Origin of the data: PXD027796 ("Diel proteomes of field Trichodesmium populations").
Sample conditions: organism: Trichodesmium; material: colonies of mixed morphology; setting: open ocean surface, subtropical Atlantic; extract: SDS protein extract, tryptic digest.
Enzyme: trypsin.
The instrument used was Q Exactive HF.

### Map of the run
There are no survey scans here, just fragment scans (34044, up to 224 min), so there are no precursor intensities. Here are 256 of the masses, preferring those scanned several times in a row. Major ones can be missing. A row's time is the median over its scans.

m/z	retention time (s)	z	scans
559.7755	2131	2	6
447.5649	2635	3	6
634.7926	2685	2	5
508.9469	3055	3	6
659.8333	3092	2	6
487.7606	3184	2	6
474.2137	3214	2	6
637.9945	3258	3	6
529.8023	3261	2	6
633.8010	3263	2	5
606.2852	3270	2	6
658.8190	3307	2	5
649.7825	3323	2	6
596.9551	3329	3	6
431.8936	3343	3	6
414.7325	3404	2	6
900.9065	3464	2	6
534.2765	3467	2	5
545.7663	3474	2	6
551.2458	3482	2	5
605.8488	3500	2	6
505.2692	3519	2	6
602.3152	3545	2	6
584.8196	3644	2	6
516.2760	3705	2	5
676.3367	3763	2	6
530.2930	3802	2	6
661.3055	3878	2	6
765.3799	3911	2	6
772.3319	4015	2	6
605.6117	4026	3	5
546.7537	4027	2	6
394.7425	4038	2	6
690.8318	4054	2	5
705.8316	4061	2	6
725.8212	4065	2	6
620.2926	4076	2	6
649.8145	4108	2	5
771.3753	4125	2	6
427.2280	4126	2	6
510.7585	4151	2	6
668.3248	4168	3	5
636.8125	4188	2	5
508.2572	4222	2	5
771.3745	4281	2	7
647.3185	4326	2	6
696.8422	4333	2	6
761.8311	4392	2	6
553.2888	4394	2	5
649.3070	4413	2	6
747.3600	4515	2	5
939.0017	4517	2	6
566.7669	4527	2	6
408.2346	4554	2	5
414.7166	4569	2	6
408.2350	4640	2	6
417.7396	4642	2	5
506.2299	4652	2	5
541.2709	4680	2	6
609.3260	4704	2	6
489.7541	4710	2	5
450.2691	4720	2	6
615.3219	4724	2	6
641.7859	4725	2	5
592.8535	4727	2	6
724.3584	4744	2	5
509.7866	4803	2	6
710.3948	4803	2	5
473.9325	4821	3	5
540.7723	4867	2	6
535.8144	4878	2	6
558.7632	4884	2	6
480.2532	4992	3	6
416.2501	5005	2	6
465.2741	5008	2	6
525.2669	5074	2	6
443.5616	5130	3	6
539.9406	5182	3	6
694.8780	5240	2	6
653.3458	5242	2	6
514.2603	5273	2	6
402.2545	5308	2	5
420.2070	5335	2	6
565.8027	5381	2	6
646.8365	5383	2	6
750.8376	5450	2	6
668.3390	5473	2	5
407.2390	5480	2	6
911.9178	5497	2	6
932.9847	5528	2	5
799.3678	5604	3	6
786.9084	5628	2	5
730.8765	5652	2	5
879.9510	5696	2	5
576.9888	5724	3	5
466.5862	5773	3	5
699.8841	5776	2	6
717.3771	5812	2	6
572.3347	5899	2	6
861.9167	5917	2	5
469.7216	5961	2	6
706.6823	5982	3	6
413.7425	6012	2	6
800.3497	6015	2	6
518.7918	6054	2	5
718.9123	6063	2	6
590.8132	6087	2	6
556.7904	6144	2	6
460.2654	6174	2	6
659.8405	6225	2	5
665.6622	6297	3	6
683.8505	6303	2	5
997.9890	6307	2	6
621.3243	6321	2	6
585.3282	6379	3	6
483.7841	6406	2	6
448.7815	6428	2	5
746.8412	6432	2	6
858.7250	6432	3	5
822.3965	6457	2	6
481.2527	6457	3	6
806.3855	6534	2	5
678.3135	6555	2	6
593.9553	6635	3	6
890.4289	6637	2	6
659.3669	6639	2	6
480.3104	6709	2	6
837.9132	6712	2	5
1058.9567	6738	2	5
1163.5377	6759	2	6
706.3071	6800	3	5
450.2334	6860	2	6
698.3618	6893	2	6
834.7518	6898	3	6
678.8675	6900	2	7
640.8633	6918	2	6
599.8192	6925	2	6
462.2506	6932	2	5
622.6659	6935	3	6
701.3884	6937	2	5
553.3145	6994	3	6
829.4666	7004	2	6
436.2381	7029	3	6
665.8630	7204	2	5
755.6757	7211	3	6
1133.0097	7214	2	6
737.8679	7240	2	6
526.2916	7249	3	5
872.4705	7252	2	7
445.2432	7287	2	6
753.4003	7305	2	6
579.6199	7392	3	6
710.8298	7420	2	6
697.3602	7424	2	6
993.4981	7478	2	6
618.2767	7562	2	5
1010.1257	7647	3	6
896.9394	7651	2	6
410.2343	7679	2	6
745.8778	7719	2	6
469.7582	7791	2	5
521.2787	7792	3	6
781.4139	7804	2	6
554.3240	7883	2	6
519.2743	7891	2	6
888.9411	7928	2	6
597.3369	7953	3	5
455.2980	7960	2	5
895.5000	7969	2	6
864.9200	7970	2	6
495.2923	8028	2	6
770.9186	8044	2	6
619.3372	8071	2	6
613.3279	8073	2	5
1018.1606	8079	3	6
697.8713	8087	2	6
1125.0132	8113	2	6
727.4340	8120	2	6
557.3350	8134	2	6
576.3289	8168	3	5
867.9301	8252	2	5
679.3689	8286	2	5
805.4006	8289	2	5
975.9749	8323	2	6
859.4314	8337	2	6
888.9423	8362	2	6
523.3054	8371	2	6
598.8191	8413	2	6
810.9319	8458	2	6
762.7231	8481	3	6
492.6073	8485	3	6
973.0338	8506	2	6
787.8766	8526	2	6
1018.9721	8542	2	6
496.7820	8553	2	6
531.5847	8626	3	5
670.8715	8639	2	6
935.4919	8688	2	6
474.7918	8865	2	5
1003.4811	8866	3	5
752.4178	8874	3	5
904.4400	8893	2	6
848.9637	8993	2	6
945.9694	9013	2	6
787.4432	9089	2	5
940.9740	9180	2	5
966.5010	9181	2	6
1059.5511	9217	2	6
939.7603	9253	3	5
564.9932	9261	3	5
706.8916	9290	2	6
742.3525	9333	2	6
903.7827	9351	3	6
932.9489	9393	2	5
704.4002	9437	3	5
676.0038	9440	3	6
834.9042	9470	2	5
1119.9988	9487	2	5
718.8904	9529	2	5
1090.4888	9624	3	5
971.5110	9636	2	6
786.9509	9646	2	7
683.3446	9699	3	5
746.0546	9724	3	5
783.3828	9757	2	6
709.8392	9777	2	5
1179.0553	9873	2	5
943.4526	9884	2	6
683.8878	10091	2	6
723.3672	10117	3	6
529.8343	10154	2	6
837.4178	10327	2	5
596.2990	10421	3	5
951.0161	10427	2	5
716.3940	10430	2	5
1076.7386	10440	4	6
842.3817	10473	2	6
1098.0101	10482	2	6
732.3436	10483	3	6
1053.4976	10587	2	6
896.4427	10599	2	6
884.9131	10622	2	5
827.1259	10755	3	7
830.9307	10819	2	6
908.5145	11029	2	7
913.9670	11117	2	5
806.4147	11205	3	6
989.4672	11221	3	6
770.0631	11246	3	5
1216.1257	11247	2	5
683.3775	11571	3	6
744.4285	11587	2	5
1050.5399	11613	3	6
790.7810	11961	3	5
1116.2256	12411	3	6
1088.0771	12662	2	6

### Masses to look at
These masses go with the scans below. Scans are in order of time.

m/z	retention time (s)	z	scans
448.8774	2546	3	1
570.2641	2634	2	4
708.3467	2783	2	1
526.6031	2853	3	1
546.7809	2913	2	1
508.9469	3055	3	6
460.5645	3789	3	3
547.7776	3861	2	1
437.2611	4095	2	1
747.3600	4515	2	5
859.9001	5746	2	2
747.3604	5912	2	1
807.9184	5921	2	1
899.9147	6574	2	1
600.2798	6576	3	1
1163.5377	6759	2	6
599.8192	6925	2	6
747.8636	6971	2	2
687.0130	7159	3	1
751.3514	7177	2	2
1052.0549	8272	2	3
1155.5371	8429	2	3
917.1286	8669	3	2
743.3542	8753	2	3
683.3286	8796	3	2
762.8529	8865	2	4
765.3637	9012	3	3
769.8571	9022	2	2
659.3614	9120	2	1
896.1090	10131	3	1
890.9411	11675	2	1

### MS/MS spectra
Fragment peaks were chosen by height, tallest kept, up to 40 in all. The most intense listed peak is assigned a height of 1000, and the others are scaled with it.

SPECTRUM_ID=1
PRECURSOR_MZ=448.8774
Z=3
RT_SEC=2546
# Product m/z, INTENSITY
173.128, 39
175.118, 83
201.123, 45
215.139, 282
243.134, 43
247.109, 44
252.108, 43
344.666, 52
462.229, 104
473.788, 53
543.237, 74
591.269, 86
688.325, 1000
Possible sequences: {"LEYNHPETGER": "99%"}
Fragment ions:
| m/z | ion |
|---|---|
| 175.118 | y1 |
| 462.229 | y4 |
| 591.269 | y5 |
| 688.325 | y6 |
| 344.666 | y6++ |
| 243.134 | b2 |
| 543.237 | y9-NH3++ |
| 215.139 | a2 |
| 252.108 | NH internal |

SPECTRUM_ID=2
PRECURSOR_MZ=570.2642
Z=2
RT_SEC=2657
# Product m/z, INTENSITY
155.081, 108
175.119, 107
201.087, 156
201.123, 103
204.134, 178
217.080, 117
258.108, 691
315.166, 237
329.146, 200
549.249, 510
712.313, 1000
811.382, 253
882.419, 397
Possible sequences: {"GAEAVYSEEGK": "99%"}
Fragment ions:
| m/z | ion |
|---|---|
| 204.134 | y2 |
| 549.249 | y5 |
| 712.313 | y6 |
| 811.382 | y7 |
| 882.419 | y8 |
| 258.108 | b3 |
| 329.146 | b4 |
| 315.166 | y3-H2O |
| 201.087 | AE internal |
| 217.080 | SE internal |

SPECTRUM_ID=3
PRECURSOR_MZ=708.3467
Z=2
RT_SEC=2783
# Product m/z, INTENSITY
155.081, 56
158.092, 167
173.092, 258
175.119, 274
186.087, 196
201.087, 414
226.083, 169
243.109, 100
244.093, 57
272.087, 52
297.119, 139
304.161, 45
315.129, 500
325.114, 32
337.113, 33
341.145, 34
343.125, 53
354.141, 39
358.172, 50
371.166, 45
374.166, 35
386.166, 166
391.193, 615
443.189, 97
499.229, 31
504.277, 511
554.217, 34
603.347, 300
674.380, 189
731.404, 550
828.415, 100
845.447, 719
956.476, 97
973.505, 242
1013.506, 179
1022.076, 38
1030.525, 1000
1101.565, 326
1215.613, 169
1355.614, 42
Possible sequences: {"AENAGQNGAVISER": "99%"}
Fragment ions:
| m/z | ion |
|---|---|
| 175.119 | y1 |
| 304.161 | y2 |
| 391.193 | y3 |
| 504.277 | y4 |
| 603.347 | y5 |
| 674.380 | y6 |
| 731.404 | y7 |
| 845.447 | y8 |
| 973.505 | y9 |
| 1030.525 | y10 |
| 1101.565 | y11 |
| 1215.613 | y12 |
| 201.087 | b2 |
| 315.129 | b3 |
| 386.166 | b4 |
| 443.189 | b5 |
| 158.092 | y1-NH3 |
| 374.166 | y3-NH3 |
| 828.415 | y8-NH3 |
| 956.476 | y9-NH3 |
| 1013.506 | y10-NH3 |
| 297.119 | b3-H2O |
| 554.217 | b6-NH3 |
| 173.092 | a2 |
| 358.172 | a4 |
| 186.087 | NA internal |
| 226.083 | EN-H2O internal |
| 243.109 | QN internal |
| 244.093 | EN internal |
| 371.166 | NAGQ internal |

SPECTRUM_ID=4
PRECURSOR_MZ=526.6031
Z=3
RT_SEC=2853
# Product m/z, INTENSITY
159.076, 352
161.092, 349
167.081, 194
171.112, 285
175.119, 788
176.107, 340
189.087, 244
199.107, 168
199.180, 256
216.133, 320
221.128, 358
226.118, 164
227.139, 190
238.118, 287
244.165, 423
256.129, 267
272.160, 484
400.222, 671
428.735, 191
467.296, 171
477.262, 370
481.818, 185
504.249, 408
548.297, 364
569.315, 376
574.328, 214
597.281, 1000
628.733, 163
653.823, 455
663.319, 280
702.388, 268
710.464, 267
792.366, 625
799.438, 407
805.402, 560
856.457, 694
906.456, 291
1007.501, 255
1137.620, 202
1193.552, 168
Possible sequences: {"TGLIGESKEDNMKR": "99%"}
Fragment ions:
| m/z | ion |
|---|---|
| 175.119 | y1 |
| 548.297 | y4 |
| 663.319 | y5 |
| 792.366 | y6 |
| 1007.501 | y8 |
| 504.249 | y8++ |
| 1193.552 | y10 |
| 597.281 | y10++ |
| 653.823 | y11++ |
| 159.076 | b2 |
| 272.160 | b3 |
| 244.165 | a3 |

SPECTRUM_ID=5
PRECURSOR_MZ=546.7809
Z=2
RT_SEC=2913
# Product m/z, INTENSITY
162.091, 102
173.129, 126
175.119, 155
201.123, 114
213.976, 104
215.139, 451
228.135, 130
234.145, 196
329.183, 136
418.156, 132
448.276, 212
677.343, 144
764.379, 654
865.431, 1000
Possible sequences: {"GGITSNDTLSK": "99%"}
Fragment ions:
| m/z | ion |
|---|---|
| 234.145 | y2 |
| 448.276 | y4 |
| 677.343 | y6 |
| 764.379 | y7 |
| 865.431 | y8 |
| 228.135 | b3 |
| 329.183 | b4 |
| 173.129 | LS-CO internal |
| 201.123 | LS internal |
| 215.139 | IT internal |
| 418.156 | TSND internal |

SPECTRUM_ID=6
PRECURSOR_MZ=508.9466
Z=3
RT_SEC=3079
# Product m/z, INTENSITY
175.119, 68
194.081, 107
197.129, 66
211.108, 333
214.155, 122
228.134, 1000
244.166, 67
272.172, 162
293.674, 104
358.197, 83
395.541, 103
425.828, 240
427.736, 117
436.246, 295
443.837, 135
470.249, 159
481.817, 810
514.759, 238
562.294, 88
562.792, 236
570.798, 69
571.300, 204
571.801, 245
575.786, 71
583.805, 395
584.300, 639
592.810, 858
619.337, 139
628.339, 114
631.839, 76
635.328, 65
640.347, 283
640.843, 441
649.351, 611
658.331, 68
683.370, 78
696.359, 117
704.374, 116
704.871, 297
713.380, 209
Possible sequences: {"VQLPTDRETGRPR": "99%"}
Fragment ions:
| m/z | ion |
|---|---|
| 175.119 | y1 |
| 272.172 | y2 |
| 293.674 | y5++ |
| 358.197 | y6++ |
| 436.246 | y7++ |
| 592.810 | y10++ |
| 395.541 | y10+++ |
| 649.351 | y11++ |
| 713.380 | y12++ |
| 228.134 | b2 |
| 470.249 | b8++ |
| 427.736 | y7-NH3++ |
| 583.805 | y10-H2O++ |
| 584.300 | y10-NH3++ |
| 640.347 | y11-H2O++ |
| 640.843 | y11-NH3++ |
| 704.374 | y12-H2O++ |
| 704.871 | y12-NH3++ |
| 211.108 | b2-NH3 |

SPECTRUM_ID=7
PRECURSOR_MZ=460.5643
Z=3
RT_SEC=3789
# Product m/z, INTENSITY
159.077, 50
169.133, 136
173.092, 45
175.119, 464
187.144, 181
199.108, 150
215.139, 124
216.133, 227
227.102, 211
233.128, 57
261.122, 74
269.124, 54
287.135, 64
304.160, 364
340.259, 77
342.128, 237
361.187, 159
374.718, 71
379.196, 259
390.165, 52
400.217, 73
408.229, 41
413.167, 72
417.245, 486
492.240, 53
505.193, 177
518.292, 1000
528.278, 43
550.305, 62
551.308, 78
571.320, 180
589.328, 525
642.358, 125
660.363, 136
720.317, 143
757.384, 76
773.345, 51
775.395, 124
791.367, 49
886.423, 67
Possible sequences: {"SKYPEDAATLER": "99%"}
Fragment ions:
| m/z | ion |
|---|---|
| 175.119 | y1 |
| 304.160 | y2 |
| 417.245 | y3 |
| 518.292 | y4 |
| 589.328 | y5 |
| 660.363 | y6 |
| 775.395 | y7 |
| 216.133 | b2 |
| 379.196 | b3 |
| 720.317 | b6 |
| 287.135 | y2-NH3 |
| 400.217 | y3-NH3 |
| 571.320 | y5-H2O |
| 642.358 | y6-H2O |
| 757.384 | y7-H2O |
| 886.423 | y8-H2O |
| 492.240 | y9-H2O++ |
| 199.108 | b2-NH3 |
| 361.187 | b3-H2O |
| 773.345 | b7-H2O |
| 173.092 | AT internal |
| 187.144 | TL-CO internal |
| 215.139 | TL internal |
| 227.102 | PE internal |
| 233.128 | YP-CO internal |
| 261.122 | YP internal |
| 342.128 | PED internal |
| 390.165 | YPE internal |
| 413.167 | PEDA internal |
| 505.193 | YPED internal |

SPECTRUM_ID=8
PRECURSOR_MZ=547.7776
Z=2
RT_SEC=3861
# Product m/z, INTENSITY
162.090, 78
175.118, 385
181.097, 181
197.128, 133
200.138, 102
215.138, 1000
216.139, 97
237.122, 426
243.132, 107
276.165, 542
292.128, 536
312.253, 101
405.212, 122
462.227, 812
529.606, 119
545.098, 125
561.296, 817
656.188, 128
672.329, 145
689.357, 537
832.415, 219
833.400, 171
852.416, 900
Possible sequences: {"EIYQVGETR": "99%"}
Fragment ions:
| m/z | ion |
|---|---|
| 175.118 | y1 |
| 276.165 | y2 |
| 405.212 | y3 |
| 462.227 | y4 |
| 561.296 | y5 |
| 689.357 | y6 |
| 852.416 | y7 |
| 243.132 | b2 |
| 672.329 | b6-H2O |
| 215.138 | a2 |
| 292.128 | YQ internal |
| 216.139 | a2 M+1 |

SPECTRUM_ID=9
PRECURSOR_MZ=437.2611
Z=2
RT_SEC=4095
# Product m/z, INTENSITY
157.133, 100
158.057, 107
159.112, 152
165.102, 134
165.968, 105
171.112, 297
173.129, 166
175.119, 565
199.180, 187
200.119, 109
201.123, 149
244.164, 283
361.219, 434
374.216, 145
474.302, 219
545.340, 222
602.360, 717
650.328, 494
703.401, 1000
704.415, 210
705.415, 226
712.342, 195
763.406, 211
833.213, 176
Possible sequences: {"GITGAIVSR": "95%"}
Fragment ions:
| m/z | ion |
|---|---|
| 175.119 | y1 |
| 361.219 | y3 |
| 474.302 | y4 |
| 545.340 | y5 |
| 602.360 | y6 |
| 171.112 | b2 |
| 244.164 | a3 |

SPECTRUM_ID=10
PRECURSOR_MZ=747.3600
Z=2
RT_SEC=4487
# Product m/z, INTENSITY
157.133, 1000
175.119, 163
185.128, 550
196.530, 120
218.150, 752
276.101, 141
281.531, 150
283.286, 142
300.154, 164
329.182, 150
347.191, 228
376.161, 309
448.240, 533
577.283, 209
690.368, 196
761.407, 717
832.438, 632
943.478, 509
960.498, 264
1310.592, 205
Possible sequences: {"ALDSM[Oxidation]QASLE[Methyl]AEAK": "60%", "AIDSM[Oxidation]QASLE[Methyl]AEAK": "25%"}
Leucine and isoleucine cannot be told apart here.
Fragment ions (best match):
| m/z | ion |
|---|---|
| 218.150 | y2 |
| 347.191 | y3 |
| 761.407 | y7 |
| 832.438 | y8 |
| 960.498 | y9 |
| 185.128 | b2 |
| 300.154 | b3 |
| 329.182 | y3-H2O |
| 943.478 | y9-NH3 |
| 157.133 | a2 |
| 276.101 | M[Oxidation]Q internal |

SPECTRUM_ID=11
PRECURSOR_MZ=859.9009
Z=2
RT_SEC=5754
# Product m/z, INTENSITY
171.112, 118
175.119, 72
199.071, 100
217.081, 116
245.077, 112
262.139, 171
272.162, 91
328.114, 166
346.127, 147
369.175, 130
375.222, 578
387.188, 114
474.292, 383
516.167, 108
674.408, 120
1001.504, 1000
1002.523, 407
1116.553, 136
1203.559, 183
Possible sequences: {"LGTDESDPDDTVVLDK": "99%"}
Fragment ions:
| m/z | ion |
|---|---|
| 262.139 | y2 |
| 375.222 | y3 |
| 474.292 | y4 |
| 674.408 | y6 |
| 1001.504 | y9 |
| 1116.553 | y10 |
| 1203.559 | y11 |
| 171.112 | b2 |
| 272.162 | b3 |
| 387.188 | b4 |
| 369.175 | b4-H2O |
| 199.071 | TD-H2O internal |
| 217.081 | TD internal |
| 245.077 | DE internal |
| 328.114 | DPD internal |
| 346.127 | TDE internal |

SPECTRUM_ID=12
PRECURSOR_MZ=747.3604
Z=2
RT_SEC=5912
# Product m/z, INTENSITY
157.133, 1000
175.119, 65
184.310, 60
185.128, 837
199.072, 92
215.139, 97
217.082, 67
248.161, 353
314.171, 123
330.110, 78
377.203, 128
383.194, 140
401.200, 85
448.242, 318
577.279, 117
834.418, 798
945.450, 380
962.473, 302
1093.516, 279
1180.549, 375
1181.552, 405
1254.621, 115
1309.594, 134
Possible sequences: no reliable match

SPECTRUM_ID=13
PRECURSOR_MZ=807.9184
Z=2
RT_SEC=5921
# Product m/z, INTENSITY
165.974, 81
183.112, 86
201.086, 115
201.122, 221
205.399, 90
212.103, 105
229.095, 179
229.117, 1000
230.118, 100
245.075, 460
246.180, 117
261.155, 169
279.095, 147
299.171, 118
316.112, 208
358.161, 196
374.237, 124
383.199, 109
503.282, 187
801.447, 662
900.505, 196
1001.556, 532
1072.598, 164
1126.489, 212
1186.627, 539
Possible sequences: {"LDEAGGATAAQIE[Methyl]INK": "35%"}
Fragment ions:
| m/z | ion |
|---|---|
| 261.155 | y2 |
| 374.237 | y3 |
| 900.505 | y8 |
| 1001.556 | y9 |
| 1072.598 | y10 |
| 1186.627 | y12 |
| 229.117 | b2 |
| 358.161 | b3 |
| 201.122 | a2 |
| 201.086 | EA internal |
| 245.075 | DE internal |
| 316.112 | DEA internal |
| 230.118 | b2 M+1 |

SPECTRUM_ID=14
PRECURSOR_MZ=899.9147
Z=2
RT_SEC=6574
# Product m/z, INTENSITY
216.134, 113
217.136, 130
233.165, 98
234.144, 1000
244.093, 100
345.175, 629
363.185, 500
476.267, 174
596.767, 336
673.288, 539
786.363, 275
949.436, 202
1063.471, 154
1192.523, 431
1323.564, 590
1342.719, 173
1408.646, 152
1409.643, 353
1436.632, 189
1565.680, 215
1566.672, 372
Possible sequences: {"TREGNDLYNEMIESK": "99%"}
Fragment ions:
| m/z | ion |
|---|---|
| 234.144 | y2 |
| 363.185 | y3 |
| 476.267 | y4 |
| 673.288 | b6 |
| 786.363 | b7 |
| 949.436 | b8 |
| 1063.471 | b9 |
| 1192.523 | b10 |
| 596.767 | b10++ |
| 1323.564 | b11 |
| 1436.632 | b12 |
| 1565.680 | b13 |
| 216.134 | y2-H2O |
| 345.175 | y3-H2O |
| 1408.646 | a12 |
| 244.093 | NE internal |
| 1566.672 | b13 M+1 |

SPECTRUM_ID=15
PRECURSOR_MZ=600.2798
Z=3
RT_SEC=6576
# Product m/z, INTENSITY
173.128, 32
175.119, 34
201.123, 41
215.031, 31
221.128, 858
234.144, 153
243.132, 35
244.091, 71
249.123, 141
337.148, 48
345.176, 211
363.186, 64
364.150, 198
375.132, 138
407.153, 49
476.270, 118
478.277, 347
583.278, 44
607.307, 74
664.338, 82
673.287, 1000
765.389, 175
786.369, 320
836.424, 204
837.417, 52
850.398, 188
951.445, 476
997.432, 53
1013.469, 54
The same neutral mass as scan 14, at another charge and at about the same time. Recurring here: that scan's b6, b7, y2, y3 and y4.
Possible sequences: {"TREGNDLYNEMIESK": "99%"}
Fragment ions:
| m/z | ion |
|---|---|
| 234.144 | y2 |
| 363.186 | y3 |
| 476.270 | y4 |
| 607.307 | y5 |
| 850.398 | y7 |
| 1013.469 | y8 |
| 673.287 | b6 |
| 337.148 | b6++ |
| 786.369 | b7 |
| 345.176 | y3-H2O |
| 243.132 | IE internal |
| 244.091 | NE internal |
| 375.132 | NEM internal |
| 407.153 | YNE internal |

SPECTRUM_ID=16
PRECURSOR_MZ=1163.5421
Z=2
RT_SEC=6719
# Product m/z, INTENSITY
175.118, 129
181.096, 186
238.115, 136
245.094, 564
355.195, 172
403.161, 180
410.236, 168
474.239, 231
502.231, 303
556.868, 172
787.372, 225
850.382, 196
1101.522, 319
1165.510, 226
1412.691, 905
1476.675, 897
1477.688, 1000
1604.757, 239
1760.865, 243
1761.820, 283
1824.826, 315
Possible sequences: {"M[Oxidation]PSAVGYQPTLGTEM[Oxidation]GELQER": "35%", "MP[Oxidation]SAVGYQPTLGTEM[Oxidation]GELQER": "5%"}
The site of the modification is ambiguous.
Fragment ions (best match):
| m/z | ion |
|---|---|
| 175.118 | y1 |
| 1165.510 | y10 |
| 1476.675 | y13 |
| 1604.757 | y14 |
| 1824.826 | y16 |
| 245.094 | b2 |
| 403.161 | b4 |
| 502.231 | b5 |
| 850.382 | b8 |
| 1412.691 | y13-CH4SO |
| 181.096 | b2-CH4SO |
| 474.239 | a5 |
| 355.195 | PSAV internal |
| 1477.688 | y13 M+1 |

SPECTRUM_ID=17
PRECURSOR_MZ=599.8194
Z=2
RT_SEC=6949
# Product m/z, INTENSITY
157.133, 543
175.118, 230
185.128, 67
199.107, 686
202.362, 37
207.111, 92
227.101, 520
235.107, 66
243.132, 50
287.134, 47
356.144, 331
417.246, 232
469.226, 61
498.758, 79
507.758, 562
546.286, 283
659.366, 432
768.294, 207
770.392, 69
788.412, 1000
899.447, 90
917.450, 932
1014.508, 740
Possible sequences: {"AIPEELEIER": "99%"}
Fragment ions:
| m/z | ion |
|---|---|
| 175.118 | y1 |
| 417.246 | y3 |
| 546.286 | y4 |
| 659.366 | y5 |
| 788.412 | y6 |
| 917.450 | y7 |
| 1014.508 | y8 |
| 507.758 | y8++ |
| 185.128 | b2 |
| 287.134 | y2-NH3 |
| 899.447 | y7-H2O |
| 157.133 | a2 |
| 199.107 | PE-CO internal |
| 227.101 | PE internal |
| 243.132 | EL internal |
| 356.144 | PEE internal |
| 469.226 | IPEE internal |

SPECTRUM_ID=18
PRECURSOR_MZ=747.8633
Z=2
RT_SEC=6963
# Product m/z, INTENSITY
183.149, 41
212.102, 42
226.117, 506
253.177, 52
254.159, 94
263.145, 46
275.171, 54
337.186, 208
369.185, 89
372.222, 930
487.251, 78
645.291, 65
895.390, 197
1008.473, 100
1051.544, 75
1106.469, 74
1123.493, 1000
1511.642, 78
Possible sequences: {"RPDFESYIDPQK": "99%"}
Fragment ions:
| m/z | ion |
|---|---|
| 275.171 | y2 |
| 372.222 | y3 |
| 487.251 | y4 |
| 254.159 | b2 |
| 369.185 | b3 |
| 645.291 | b5 |
| 895.390 | b7 |
| 1008.473 | b8 |
| 1123.493 | b9 |
| 1106.469 | b9-NH3 |
| 226.117 | PQ internal |

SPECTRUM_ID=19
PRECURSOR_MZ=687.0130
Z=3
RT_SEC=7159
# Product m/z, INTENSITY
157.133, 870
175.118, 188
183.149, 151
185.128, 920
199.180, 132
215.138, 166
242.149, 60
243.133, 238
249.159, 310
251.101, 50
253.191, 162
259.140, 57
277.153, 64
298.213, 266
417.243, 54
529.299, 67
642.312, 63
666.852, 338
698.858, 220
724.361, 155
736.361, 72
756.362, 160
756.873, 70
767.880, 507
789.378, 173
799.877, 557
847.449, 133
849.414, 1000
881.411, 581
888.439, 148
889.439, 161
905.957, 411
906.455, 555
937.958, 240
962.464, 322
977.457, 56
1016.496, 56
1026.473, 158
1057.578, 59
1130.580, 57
Possible sequences: unidentified

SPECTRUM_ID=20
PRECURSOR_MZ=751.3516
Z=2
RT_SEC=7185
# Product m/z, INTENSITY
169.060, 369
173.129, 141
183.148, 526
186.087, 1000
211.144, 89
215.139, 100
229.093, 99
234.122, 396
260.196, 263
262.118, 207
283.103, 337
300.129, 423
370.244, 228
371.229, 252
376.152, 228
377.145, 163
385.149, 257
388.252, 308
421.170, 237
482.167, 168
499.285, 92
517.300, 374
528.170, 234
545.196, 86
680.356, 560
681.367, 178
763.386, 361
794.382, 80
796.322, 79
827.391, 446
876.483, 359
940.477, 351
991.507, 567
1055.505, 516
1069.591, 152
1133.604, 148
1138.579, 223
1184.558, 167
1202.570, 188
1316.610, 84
Possible sequences: {"ANNFDLM[Oxidation]YEQIK": "99%"}
Fragment ions:
| m/z | ion |
|---|---|
| 260.196 | y2 |
| 388.252 | y3 |
| 517.300 | y4 |
| 680.356 | y5 |
| 827.391 | y6 |
| 940.477 | y7 |
| 1055.505 | y8 |
| 1202.570 | y9 |
| 1316.610 | y10 |
| 186.087 | b2 |
| 300.129 | b3 |
| 370.244 | y3-H2O |
| 371.229 | y3-NH3 |
| 499.285 | y4-H2O |
| 876.483 | y7-CH4SO |
| 991.507 | y8-CH4SO |
| 1138.579 | y9-CH4SO |
| 1184.558 | y9-H2O |
| 169.060 | b2-NH3 |
| 283.103 | b3-NH3 |
| 545.196 | b5-NH3 |
| 229.093 | NN internal |
| 234.122 | NF-CO internal |
| 262.118 | NF internal |
| 376.152 | DLM[Oxidation] internal |
| 377.145 | NFD internal |
| 421.170 | YEQ internal |

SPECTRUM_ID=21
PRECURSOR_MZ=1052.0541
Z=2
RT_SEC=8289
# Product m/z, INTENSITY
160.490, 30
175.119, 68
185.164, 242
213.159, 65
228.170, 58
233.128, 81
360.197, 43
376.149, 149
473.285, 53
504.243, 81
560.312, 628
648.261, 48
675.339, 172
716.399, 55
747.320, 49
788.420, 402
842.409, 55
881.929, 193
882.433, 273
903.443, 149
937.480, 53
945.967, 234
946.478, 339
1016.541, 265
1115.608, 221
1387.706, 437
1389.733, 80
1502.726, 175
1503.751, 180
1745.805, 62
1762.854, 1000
Possible sequences: {"IVKPYDGSQVLDLDSINAR": "99%"}
Fragment ions:
| m/z | ion |
|---|---|
| 175.119 | y1 |
| 360.197 | y3 |
| 473.285 | y4 |
| 560.312 | y5 |
| 675.339 | y6 |
| 788.420 | y7 |
| 903.443 | y8 |
| 1016.541 | y9 |
| 1115.608 | y10 |
| 1387.706 | y13 |
| 1502.726 | y14 |
| 1762.854 | y16 |
| 881.929 | y16++ |
| 945.967 | y17++ |
| 213.159 | b2 |
| 716.399 | b6 |
| 1745.805 | y16-NH3 |
| 937.480 | y17-NH3++ |
| 185.164 | a2 |
| 228.170 | VK internal |
| 376.149 | PYD internal |
| 504.243 | KPYD internal |
| 648.261 | PYDGSQ internal |
| 882.433 | y16++ M+1 |

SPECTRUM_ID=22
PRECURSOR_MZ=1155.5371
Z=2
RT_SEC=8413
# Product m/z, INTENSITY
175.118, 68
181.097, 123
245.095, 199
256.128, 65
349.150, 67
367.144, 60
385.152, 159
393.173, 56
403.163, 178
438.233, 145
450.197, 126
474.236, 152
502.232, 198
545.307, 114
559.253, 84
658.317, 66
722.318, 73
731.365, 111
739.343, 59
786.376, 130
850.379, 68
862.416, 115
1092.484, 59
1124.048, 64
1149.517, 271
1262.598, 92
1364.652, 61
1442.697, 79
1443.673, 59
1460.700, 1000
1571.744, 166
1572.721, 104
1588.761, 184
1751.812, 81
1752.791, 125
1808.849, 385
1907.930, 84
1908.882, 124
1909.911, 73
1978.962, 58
Possible sequences: {"M[Oxidation]PSAVGYQPTLGTEMGELQER": "99%"}
Fragment ions:
| m/z | ion |
|---|---|
| 175.118 | y1 |
| 545.307 | y4 |
| 731.365 | y6 |
| 862.416 | y7 |
| 1092.484 | y9 |
| 1149.517 | y10 |
| 1262.598 | y11 |
| 1460.700 | y13 |
| 1588.761 | y14 |
| 1751.812 | y15 |
| 1808.849 | y16 |
| 1907.930 | y17 |
| 1978.962 | y18 |
| 245.095 | b2 |
| 403.163 | b4 |
| 502.232 | b5 |
| 559.253 | b6 |
| 722.318 | b7 |
| 850.379 | b8 |
| 1442.697 | y13-H2O |
| 1443.673 | y13-NH3 |
| 1571.744 | y14-NH3 |
| 786.376 | y14-NH3++ |
| 181.097 | b2-CH4SO |
| 385.152 | b4-H2O |
| 438.233 | b5-CH4SO |
| 658.317 | b7-CH4SO |
| 474.236 | a5 |
| 256.128 | PSA internal |
| 349.150 | GYQ internal |

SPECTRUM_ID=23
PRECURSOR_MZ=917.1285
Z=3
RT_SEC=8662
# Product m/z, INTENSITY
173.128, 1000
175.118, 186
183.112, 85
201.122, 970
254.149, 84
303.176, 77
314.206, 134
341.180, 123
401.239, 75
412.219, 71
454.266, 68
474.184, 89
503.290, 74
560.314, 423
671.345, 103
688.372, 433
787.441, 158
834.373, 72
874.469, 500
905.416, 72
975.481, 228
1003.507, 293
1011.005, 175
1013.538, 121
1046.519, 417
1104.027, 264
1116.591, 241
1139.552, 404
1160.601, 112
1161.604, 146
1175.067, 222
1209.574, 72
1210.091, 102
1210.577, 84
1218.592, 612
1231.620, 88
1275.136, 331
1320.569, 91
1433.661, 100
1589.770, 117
Possible sequences: {"TVVTAADAAGRFPSSSDLESVQGSIQR": "99%"}
Fragment ions:
| m/z | ion |
|---|---|
| 175.118 | y1 |
| 303.176 | y2 |
| 503.290 | y4 |
| 560.314 | y5 |
| 688.372 | y6 |
| 787.441 | y7 |
| 874.469 | y8 |
| 1003.507 | y9 |
| 1116.591 | y10 |
| 1231.620 | y11 |
| 1589.770 | y15 |
| 975.481 | y18++ |
| 1011.005 | y19++ |
| 1046.519 | y20++ |
| 1104.027 | y21++ |
| 1139.552 | y22++ |
| 1175.067 | y23++ |
| 1275.136 | y25++ |
| 201.122 | b2 |
| 401.239 | b4 |
| 1013.538 | b11 |
| 1160.601 | b12 |
| 671.345 | y6-NH3 |
| 183.112 | b2-H2O |
| 454.266 | b5-H2O |
| 173.128 | a2 |
| 474.184 | PSSSD internal |
| 1161.604 | b12 M+1 |

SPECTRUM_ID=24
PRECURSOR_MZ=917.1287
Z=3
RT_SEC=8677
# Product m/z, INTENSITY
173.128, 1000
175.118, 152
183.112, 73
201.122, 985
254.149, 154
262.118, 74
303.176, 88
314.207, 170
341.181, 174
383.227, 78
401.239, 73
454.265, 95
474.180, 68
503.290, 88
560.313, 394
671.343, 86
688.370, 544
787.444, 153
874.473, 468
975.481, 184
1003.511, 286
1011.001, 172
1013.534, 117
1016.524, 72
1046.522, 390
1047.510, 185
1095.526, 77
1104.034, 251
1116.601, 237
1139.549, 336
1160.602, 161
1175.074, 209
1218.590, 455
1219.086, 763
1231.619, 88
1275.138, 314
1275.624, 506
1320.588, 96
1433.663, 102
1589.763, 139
The same precursor as scan 23 and at about the same time. Shared peaks include scan 23's y15, y18++, y19++, y20++, y21++, y22++, y23++ and y25++.
Possible sequences: {"TVVTAADAAGRFPSSSDLESVQGSIQR": "99%"}
Fragment ions:
| m/z | ion |
|---|---|
| 175.118 | y1 |
| 303.176 | y2 |
| 503.290 | y4 |
| 560.313 | y5 |
| 688.370 | y6 |
| 787.444 | y7 |
| 874.473 | y8 |
| 1003.511 | y9 |
| 1116.601 | y10 |
| 1231.619 | y11 |
| 1589.763 | y15 |
| 975.481 | y18++ |
| 1011.001 | y19++ |
| 1046.522 | y20++ |
| 1104.034 | y21++ |
| 1139.549 | y22++ |
| 1175.074 | y23++ |
| 1275.138 | y25++ |
| 201.122 | b2 |
| 401.239 | b4 |
| 1013.534 | b11 |
| 1160.602 | b12 |
| 1095.526 | b22++ |
| 671.343 | y6-NH3 |
| 183.112 | b2-H2O |
| 383.227 | b4-H2O |
| 454.265 | b5-H2O |
| 173.128 | a2 |
| 474.180 | PSSSD internal |

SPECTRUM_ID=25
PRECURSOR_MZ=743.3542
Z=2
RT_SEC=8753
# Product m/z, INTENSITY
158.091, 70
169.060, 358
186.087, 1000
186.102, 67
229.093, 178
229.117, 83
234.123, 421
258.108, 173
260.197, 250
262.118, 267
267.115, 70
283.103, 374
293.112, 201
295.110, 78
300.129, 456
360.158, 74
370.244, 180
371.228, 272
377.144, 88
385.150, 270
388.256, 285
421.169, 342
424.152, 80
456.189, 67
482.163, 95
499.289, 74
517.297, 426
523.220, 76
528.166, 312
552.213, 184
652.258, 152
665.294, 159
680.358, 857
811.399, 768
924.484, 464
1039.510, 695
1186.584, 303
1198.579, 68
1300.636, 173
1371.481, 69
Compared with scan 20, the neutral mass is about 15.99 Da lighter. The peaks in common include that scan's b2, b3, y2, y3, y4 and y5. Moved by the same mass: scan 20's y6 to 811.399, y7 to 924.484, y8 to 1039.510, y9 to 1186.584.
Possible sequences: {"ANNFDLMYEQIK": "99%"}
Fragment ions:
| m/z | ion |
|---|---|
| 260.197 | y2 |
| 388.256 | y3 |
| 517.297 | y4 |
| 680.358 | y5 |
| 811.399 | y6 |
| 924.484 | y7 |
| 1039.510 | y8 |
| 1186.584 | y9 |
| 186.087 | b2 |
| 300.129 | b3 |
| 370.244 | y3-H2O |
| 371.228 | y3-NH3 |
| 499.289 | y4-H2O |
| 169.060 | b2-NH3 |
| 283.103 | b3-NH3 |
| 158.091 | a2 |
| 229.093 | NN internal |
| 229.117 | DL internal |
| 234.123 | NF-CO internal |
| 258.108 | EQ internal |
| 262.118 | NF internal |
| 267.115 | MY-CO internal |
| 293.112 | YE internal |
| 295.110 | MY internal |
| 360.158 | DLM internal |
| 377.144 | NFD internal |
| 421.169 | YEQ internal |
| 424.152 | MYE internal |
| 523.220 | DLMY internal |
| 552.213 | MYEQ internal |

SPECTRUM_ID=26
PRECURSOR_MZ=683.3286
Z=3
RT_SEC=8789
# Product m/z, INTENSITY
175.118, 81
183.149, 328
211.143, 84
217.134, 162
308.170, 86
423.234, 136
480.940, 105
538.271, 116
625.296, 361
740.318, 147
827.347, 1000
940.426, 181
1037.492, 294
Possible sequences: {"GDPFVGHLSTPISDSDFTR": "90%"}
Fragment ions:
| m/z | ion |
|---|---|
| 175.118 | y1 |
| 423.234 | y3 |
| 538.271 | y4 |
| 625.296 | y5 |
| 740.318 | y6 |
| 827.347 | y7 |
| 940.426 | y8 |
| 1037.492 | y9 |
| 183.149 | PI-CO internal |
| 211.143 | PI internal |
| 308.170 | GHL internal |

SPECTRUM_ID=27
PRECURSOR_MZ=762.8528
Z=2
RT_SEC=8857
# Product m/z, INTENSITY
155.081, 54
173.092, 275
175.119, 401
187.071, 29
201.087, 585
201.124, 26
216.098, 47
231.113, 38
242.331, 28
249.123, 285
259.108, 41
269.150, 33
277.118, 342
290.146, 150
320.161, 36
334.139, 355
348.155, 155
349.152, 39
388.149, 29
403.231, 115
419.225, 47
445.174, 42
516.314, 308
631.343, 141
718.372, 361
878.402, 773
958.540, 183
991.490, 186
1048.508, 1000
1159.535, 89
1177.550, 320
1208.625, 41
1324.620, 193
Possible sequences: {"AEFEGLC[Carbamidomethyl]SDLIDR": "99%"}
Fragment ions:
| m/z | ion |
|---|---|
| 175.119 | y1 |
| 290.146 | y2 |
| 403.231 | y3 |
| 516.314 | y4 |
| 631.343 | y5 |
| 718.372 | y6 |
| 878.402 | y7 |
| 991.490 | y8 |
| 1048.508 | y9 |
| 1177.550 | y10 |
| 1324.620 | y11 |
| 201.087 | b2 |
| 348.155 | b3 |
| 1159.535 | y10-H2O |
| 173.092 | a2 |
| 320.161 | a3 |
| 187.071 | EG internal |
| 249.123 | EF-CO internal |
| 259.108 | EF-H2O internal |
| 277.118 | EF internal |
| 334.139 | FEG internal |

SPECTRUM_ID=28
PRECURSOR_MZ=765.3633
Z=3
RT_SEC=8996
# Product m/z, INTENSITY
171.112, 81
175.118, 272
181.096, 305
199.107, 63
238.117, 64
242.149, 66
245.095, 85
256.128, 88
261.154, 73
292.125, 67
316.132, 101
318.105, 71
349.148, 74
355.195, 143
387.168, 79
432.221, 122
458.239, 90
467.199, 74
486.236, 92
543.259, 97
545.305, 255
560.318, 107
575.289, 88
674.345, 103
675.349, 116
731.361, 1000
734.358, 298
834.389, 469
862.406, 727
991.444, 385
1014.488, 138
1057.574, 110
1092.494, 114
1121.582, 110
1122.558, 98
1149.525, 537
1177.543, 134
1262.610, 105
Compared with scan 22, the neutral mass is about 15.99 Da lighter. Shared peaks include that scan's y1, y4, y6, y7, y9, y10 and y11. Shifted by that mass: that scan's b4 to 387.168, b5 to 486.236, b6 to 543.259, b8 to 834.389.
Possible sequences: {"MPSAVGYQPTLGTEMGELQER": "99%"}
Fragment ions:
| m/z | ion |
|---|---|
| 175.118 | y1 |
| 432.221 | y3 |
| 545.305 | y4 |
| 674.345 | y5 |
| 731.361 | y6 |
| 862.406 | y7 |
| 991.444 | y8 |
| 1092.494 | y9 |
| 1149.525 | y10 |
| 1262.610 | y11 |
| 316.132 | b3 |
| 387.168 | b4 |
| 486.236 | b5 |
| 543.259 | b6 |
| 834.389 | b8 |
| 458.239 | a5 |
| 171.112 | AV internal |
| 181.096 | PT-H2O internal |
| 199.107 | PT internal |
| 238.117 | PSA-H2O internal |
| 242.149 | LQ internal |
| 256.128 | PSA internal |
| 349.148 | GYQ internal |
| 355.195 | PSAV internal |

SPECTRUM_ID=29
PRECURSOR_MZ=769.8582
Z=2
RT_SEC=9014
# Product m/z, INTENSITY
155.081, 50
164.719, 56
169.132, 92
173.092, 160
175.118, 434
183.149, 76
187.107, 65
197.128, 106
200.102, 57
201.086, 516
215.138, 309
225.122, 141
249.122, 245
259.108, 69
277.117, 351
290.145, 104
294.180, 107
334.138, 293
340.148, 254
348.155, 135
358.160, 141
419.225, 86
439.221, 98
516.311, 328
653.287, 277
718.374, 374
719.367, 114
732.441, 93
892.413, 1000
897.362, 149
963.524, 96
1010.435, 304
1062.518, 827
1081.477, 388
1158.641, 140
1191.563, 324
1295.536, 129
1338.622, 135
Against scan 27, the neutral mass is about 14.01 Da heavier. The peaks in common include that scan's b2, b3, y1, y2, y4 and y6. Shifted by that mass: scan 27's y7 to 892.413, y9 to 1062.518, y10 to 1191.563, y11 to 1338.622.
Possible sequences: {"AEFEGLC[Propionamide]SDLIDR": "90%"}
Fragment ions:
| m/z | ion |
|---|---|
| 175.118 | y1 |
| 290.145 | y2 |
| 516.311 | y4 |
| 718.374 | y6 |
| 892.413 | y7 |
| 1062.518 | y9 |
| 1191.563 | y10 |
| 1338.622 | y11 |
| 201.086 | b2 |
| 348.155 | b3 |
| 173.092 | a2 |
| 249.122 | EF-CO internal |
| 259.108 | EF-H2O internal |
| 277.117 | EF internal |
| 334.138 | FEG internal |

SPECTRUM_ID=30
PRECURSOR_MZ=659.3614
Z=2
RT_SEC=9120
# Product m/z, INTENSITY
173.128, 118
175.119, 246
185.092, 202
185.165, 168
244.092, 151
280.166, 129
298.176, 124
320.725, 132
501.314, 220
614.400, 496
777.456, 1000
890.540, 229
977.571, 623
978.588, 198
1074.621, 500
Possible sequences: {"AGDPSLYLNLVR": "99%"}
Fragment ions:
| m/z | ion |
|---|---|
| 175.119 | y1 |
| 501.314 | y4 |
| 614.400 | y5 |
| 777.456 | y6 |
| 890.540 | y7 |
| 977.571 | y8 |
| 1074.621 | y9 |
| 244.092 | b3 |
| 185.092 | PS internal |
| 280.166 | PSL-H2O internal |
| 298.176 | PSL internal |

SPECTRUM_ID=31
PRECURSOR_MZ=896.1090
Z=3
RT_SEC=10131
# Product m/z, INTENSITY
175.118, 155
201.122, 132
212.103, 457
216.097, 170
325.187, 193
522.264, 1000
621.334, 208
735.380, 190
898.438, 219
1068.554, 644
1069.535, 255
Possible sequences: {"SQPNITAINTSTDFQGLYNVPSYR": "90%"}
Fragment ions:
| m/z | ion |
|---|---|
| 175.118 | y1 |
| 522.264 | y4 |
| 621.334 | y5 |
| 735.380 | y6 |
| 898.438 | y7 |
| 1068.554 | y9 |
| 216.097 | b2 |
| 212.103 | PN internal |
| 325.187 | PNI internal |

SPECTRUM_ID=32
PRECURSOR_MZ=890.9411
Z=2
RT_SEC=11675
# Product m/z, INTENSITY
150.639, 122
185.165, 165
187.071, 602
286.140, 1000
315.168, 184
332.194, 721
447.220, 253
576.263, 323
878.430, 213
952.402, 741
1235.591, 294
Possible sequences: {"GEVIFALVDNFEDQGK": "90%"}
Fragment ions:
| m/z | ion |
|---|---|
| 332.194 | y3 |
| 447.220 | y4 |
| 576.263 | y5 |
| 952.402 | y8 |
| 1235.591 | y11 |
| 187.071 | b2 |
| 286.140 | b3 |
| 315.168 | y3-NH3 |

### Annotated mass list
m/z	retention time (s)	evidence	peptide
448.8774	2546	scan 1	LEYNHPETGER
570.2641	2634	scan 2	GAEAVYSEEGK
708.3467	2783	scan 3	AENAGQNGAVISER
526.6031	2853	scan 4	TGLIGESKEDNMKR
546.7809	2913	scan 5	GGITSNDTLSK
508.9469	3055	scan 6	VQLPTDRETGRPR
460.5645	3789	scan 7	SKYPEDAATLER
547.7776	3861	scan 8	EIYQVGETR
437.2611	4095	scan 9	GITGAIVSR
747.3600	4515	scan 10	ALDSM[Oxidation]QASLE[Methyl]AEAK (I or L uncertain)
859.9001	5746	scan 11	LGTDESDPDDTVVLDK
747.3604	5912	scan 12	unlabelled
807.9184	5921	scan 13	LDEAGGATAAQIE[Methyl]INK (only a guess)
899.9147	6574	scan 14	TREGNDLYNEMIESK
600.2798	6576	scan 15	TREGNDLYNEMIESK
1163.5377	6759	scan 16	M[Oxidation]PSAVGYQPTLGTEM[Oxidation]GELQER (only a guess)
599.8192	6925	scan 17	AIPEELEIER
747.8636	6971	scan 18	RPDFESYIDPQK
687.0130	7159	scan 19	unlabelled
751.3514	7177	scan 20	ANNFDLM[Oxidation]YEQIK
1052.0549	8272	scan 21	IVKPYDGSQVLDLDSINAR
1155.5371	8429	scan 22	M[Oxidation]PSAVGYQPTLGTEMGELQER
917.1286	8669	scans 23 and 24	TVVTAADAAGRFPSSSDLESVQGSIQR
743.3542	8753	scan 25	ANNFDLMYEQIK
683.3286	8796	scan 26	GDPFVGHLSTPISDSDFTR
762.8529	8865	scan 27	AEFEGLC[Carbamidomethyl]SDLIDR
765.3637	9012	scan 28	MPSAVGYQPTLGTEMGELQER
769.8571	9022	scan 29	AEFEGLC[Propionamide]SDLIDR
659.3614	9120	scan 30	AGDPSLYLNLVR
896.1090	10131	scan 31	SQPNITAINTSTDFQGLYNVPSYR
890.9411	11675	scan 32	GEVIFALVDNFEDQGK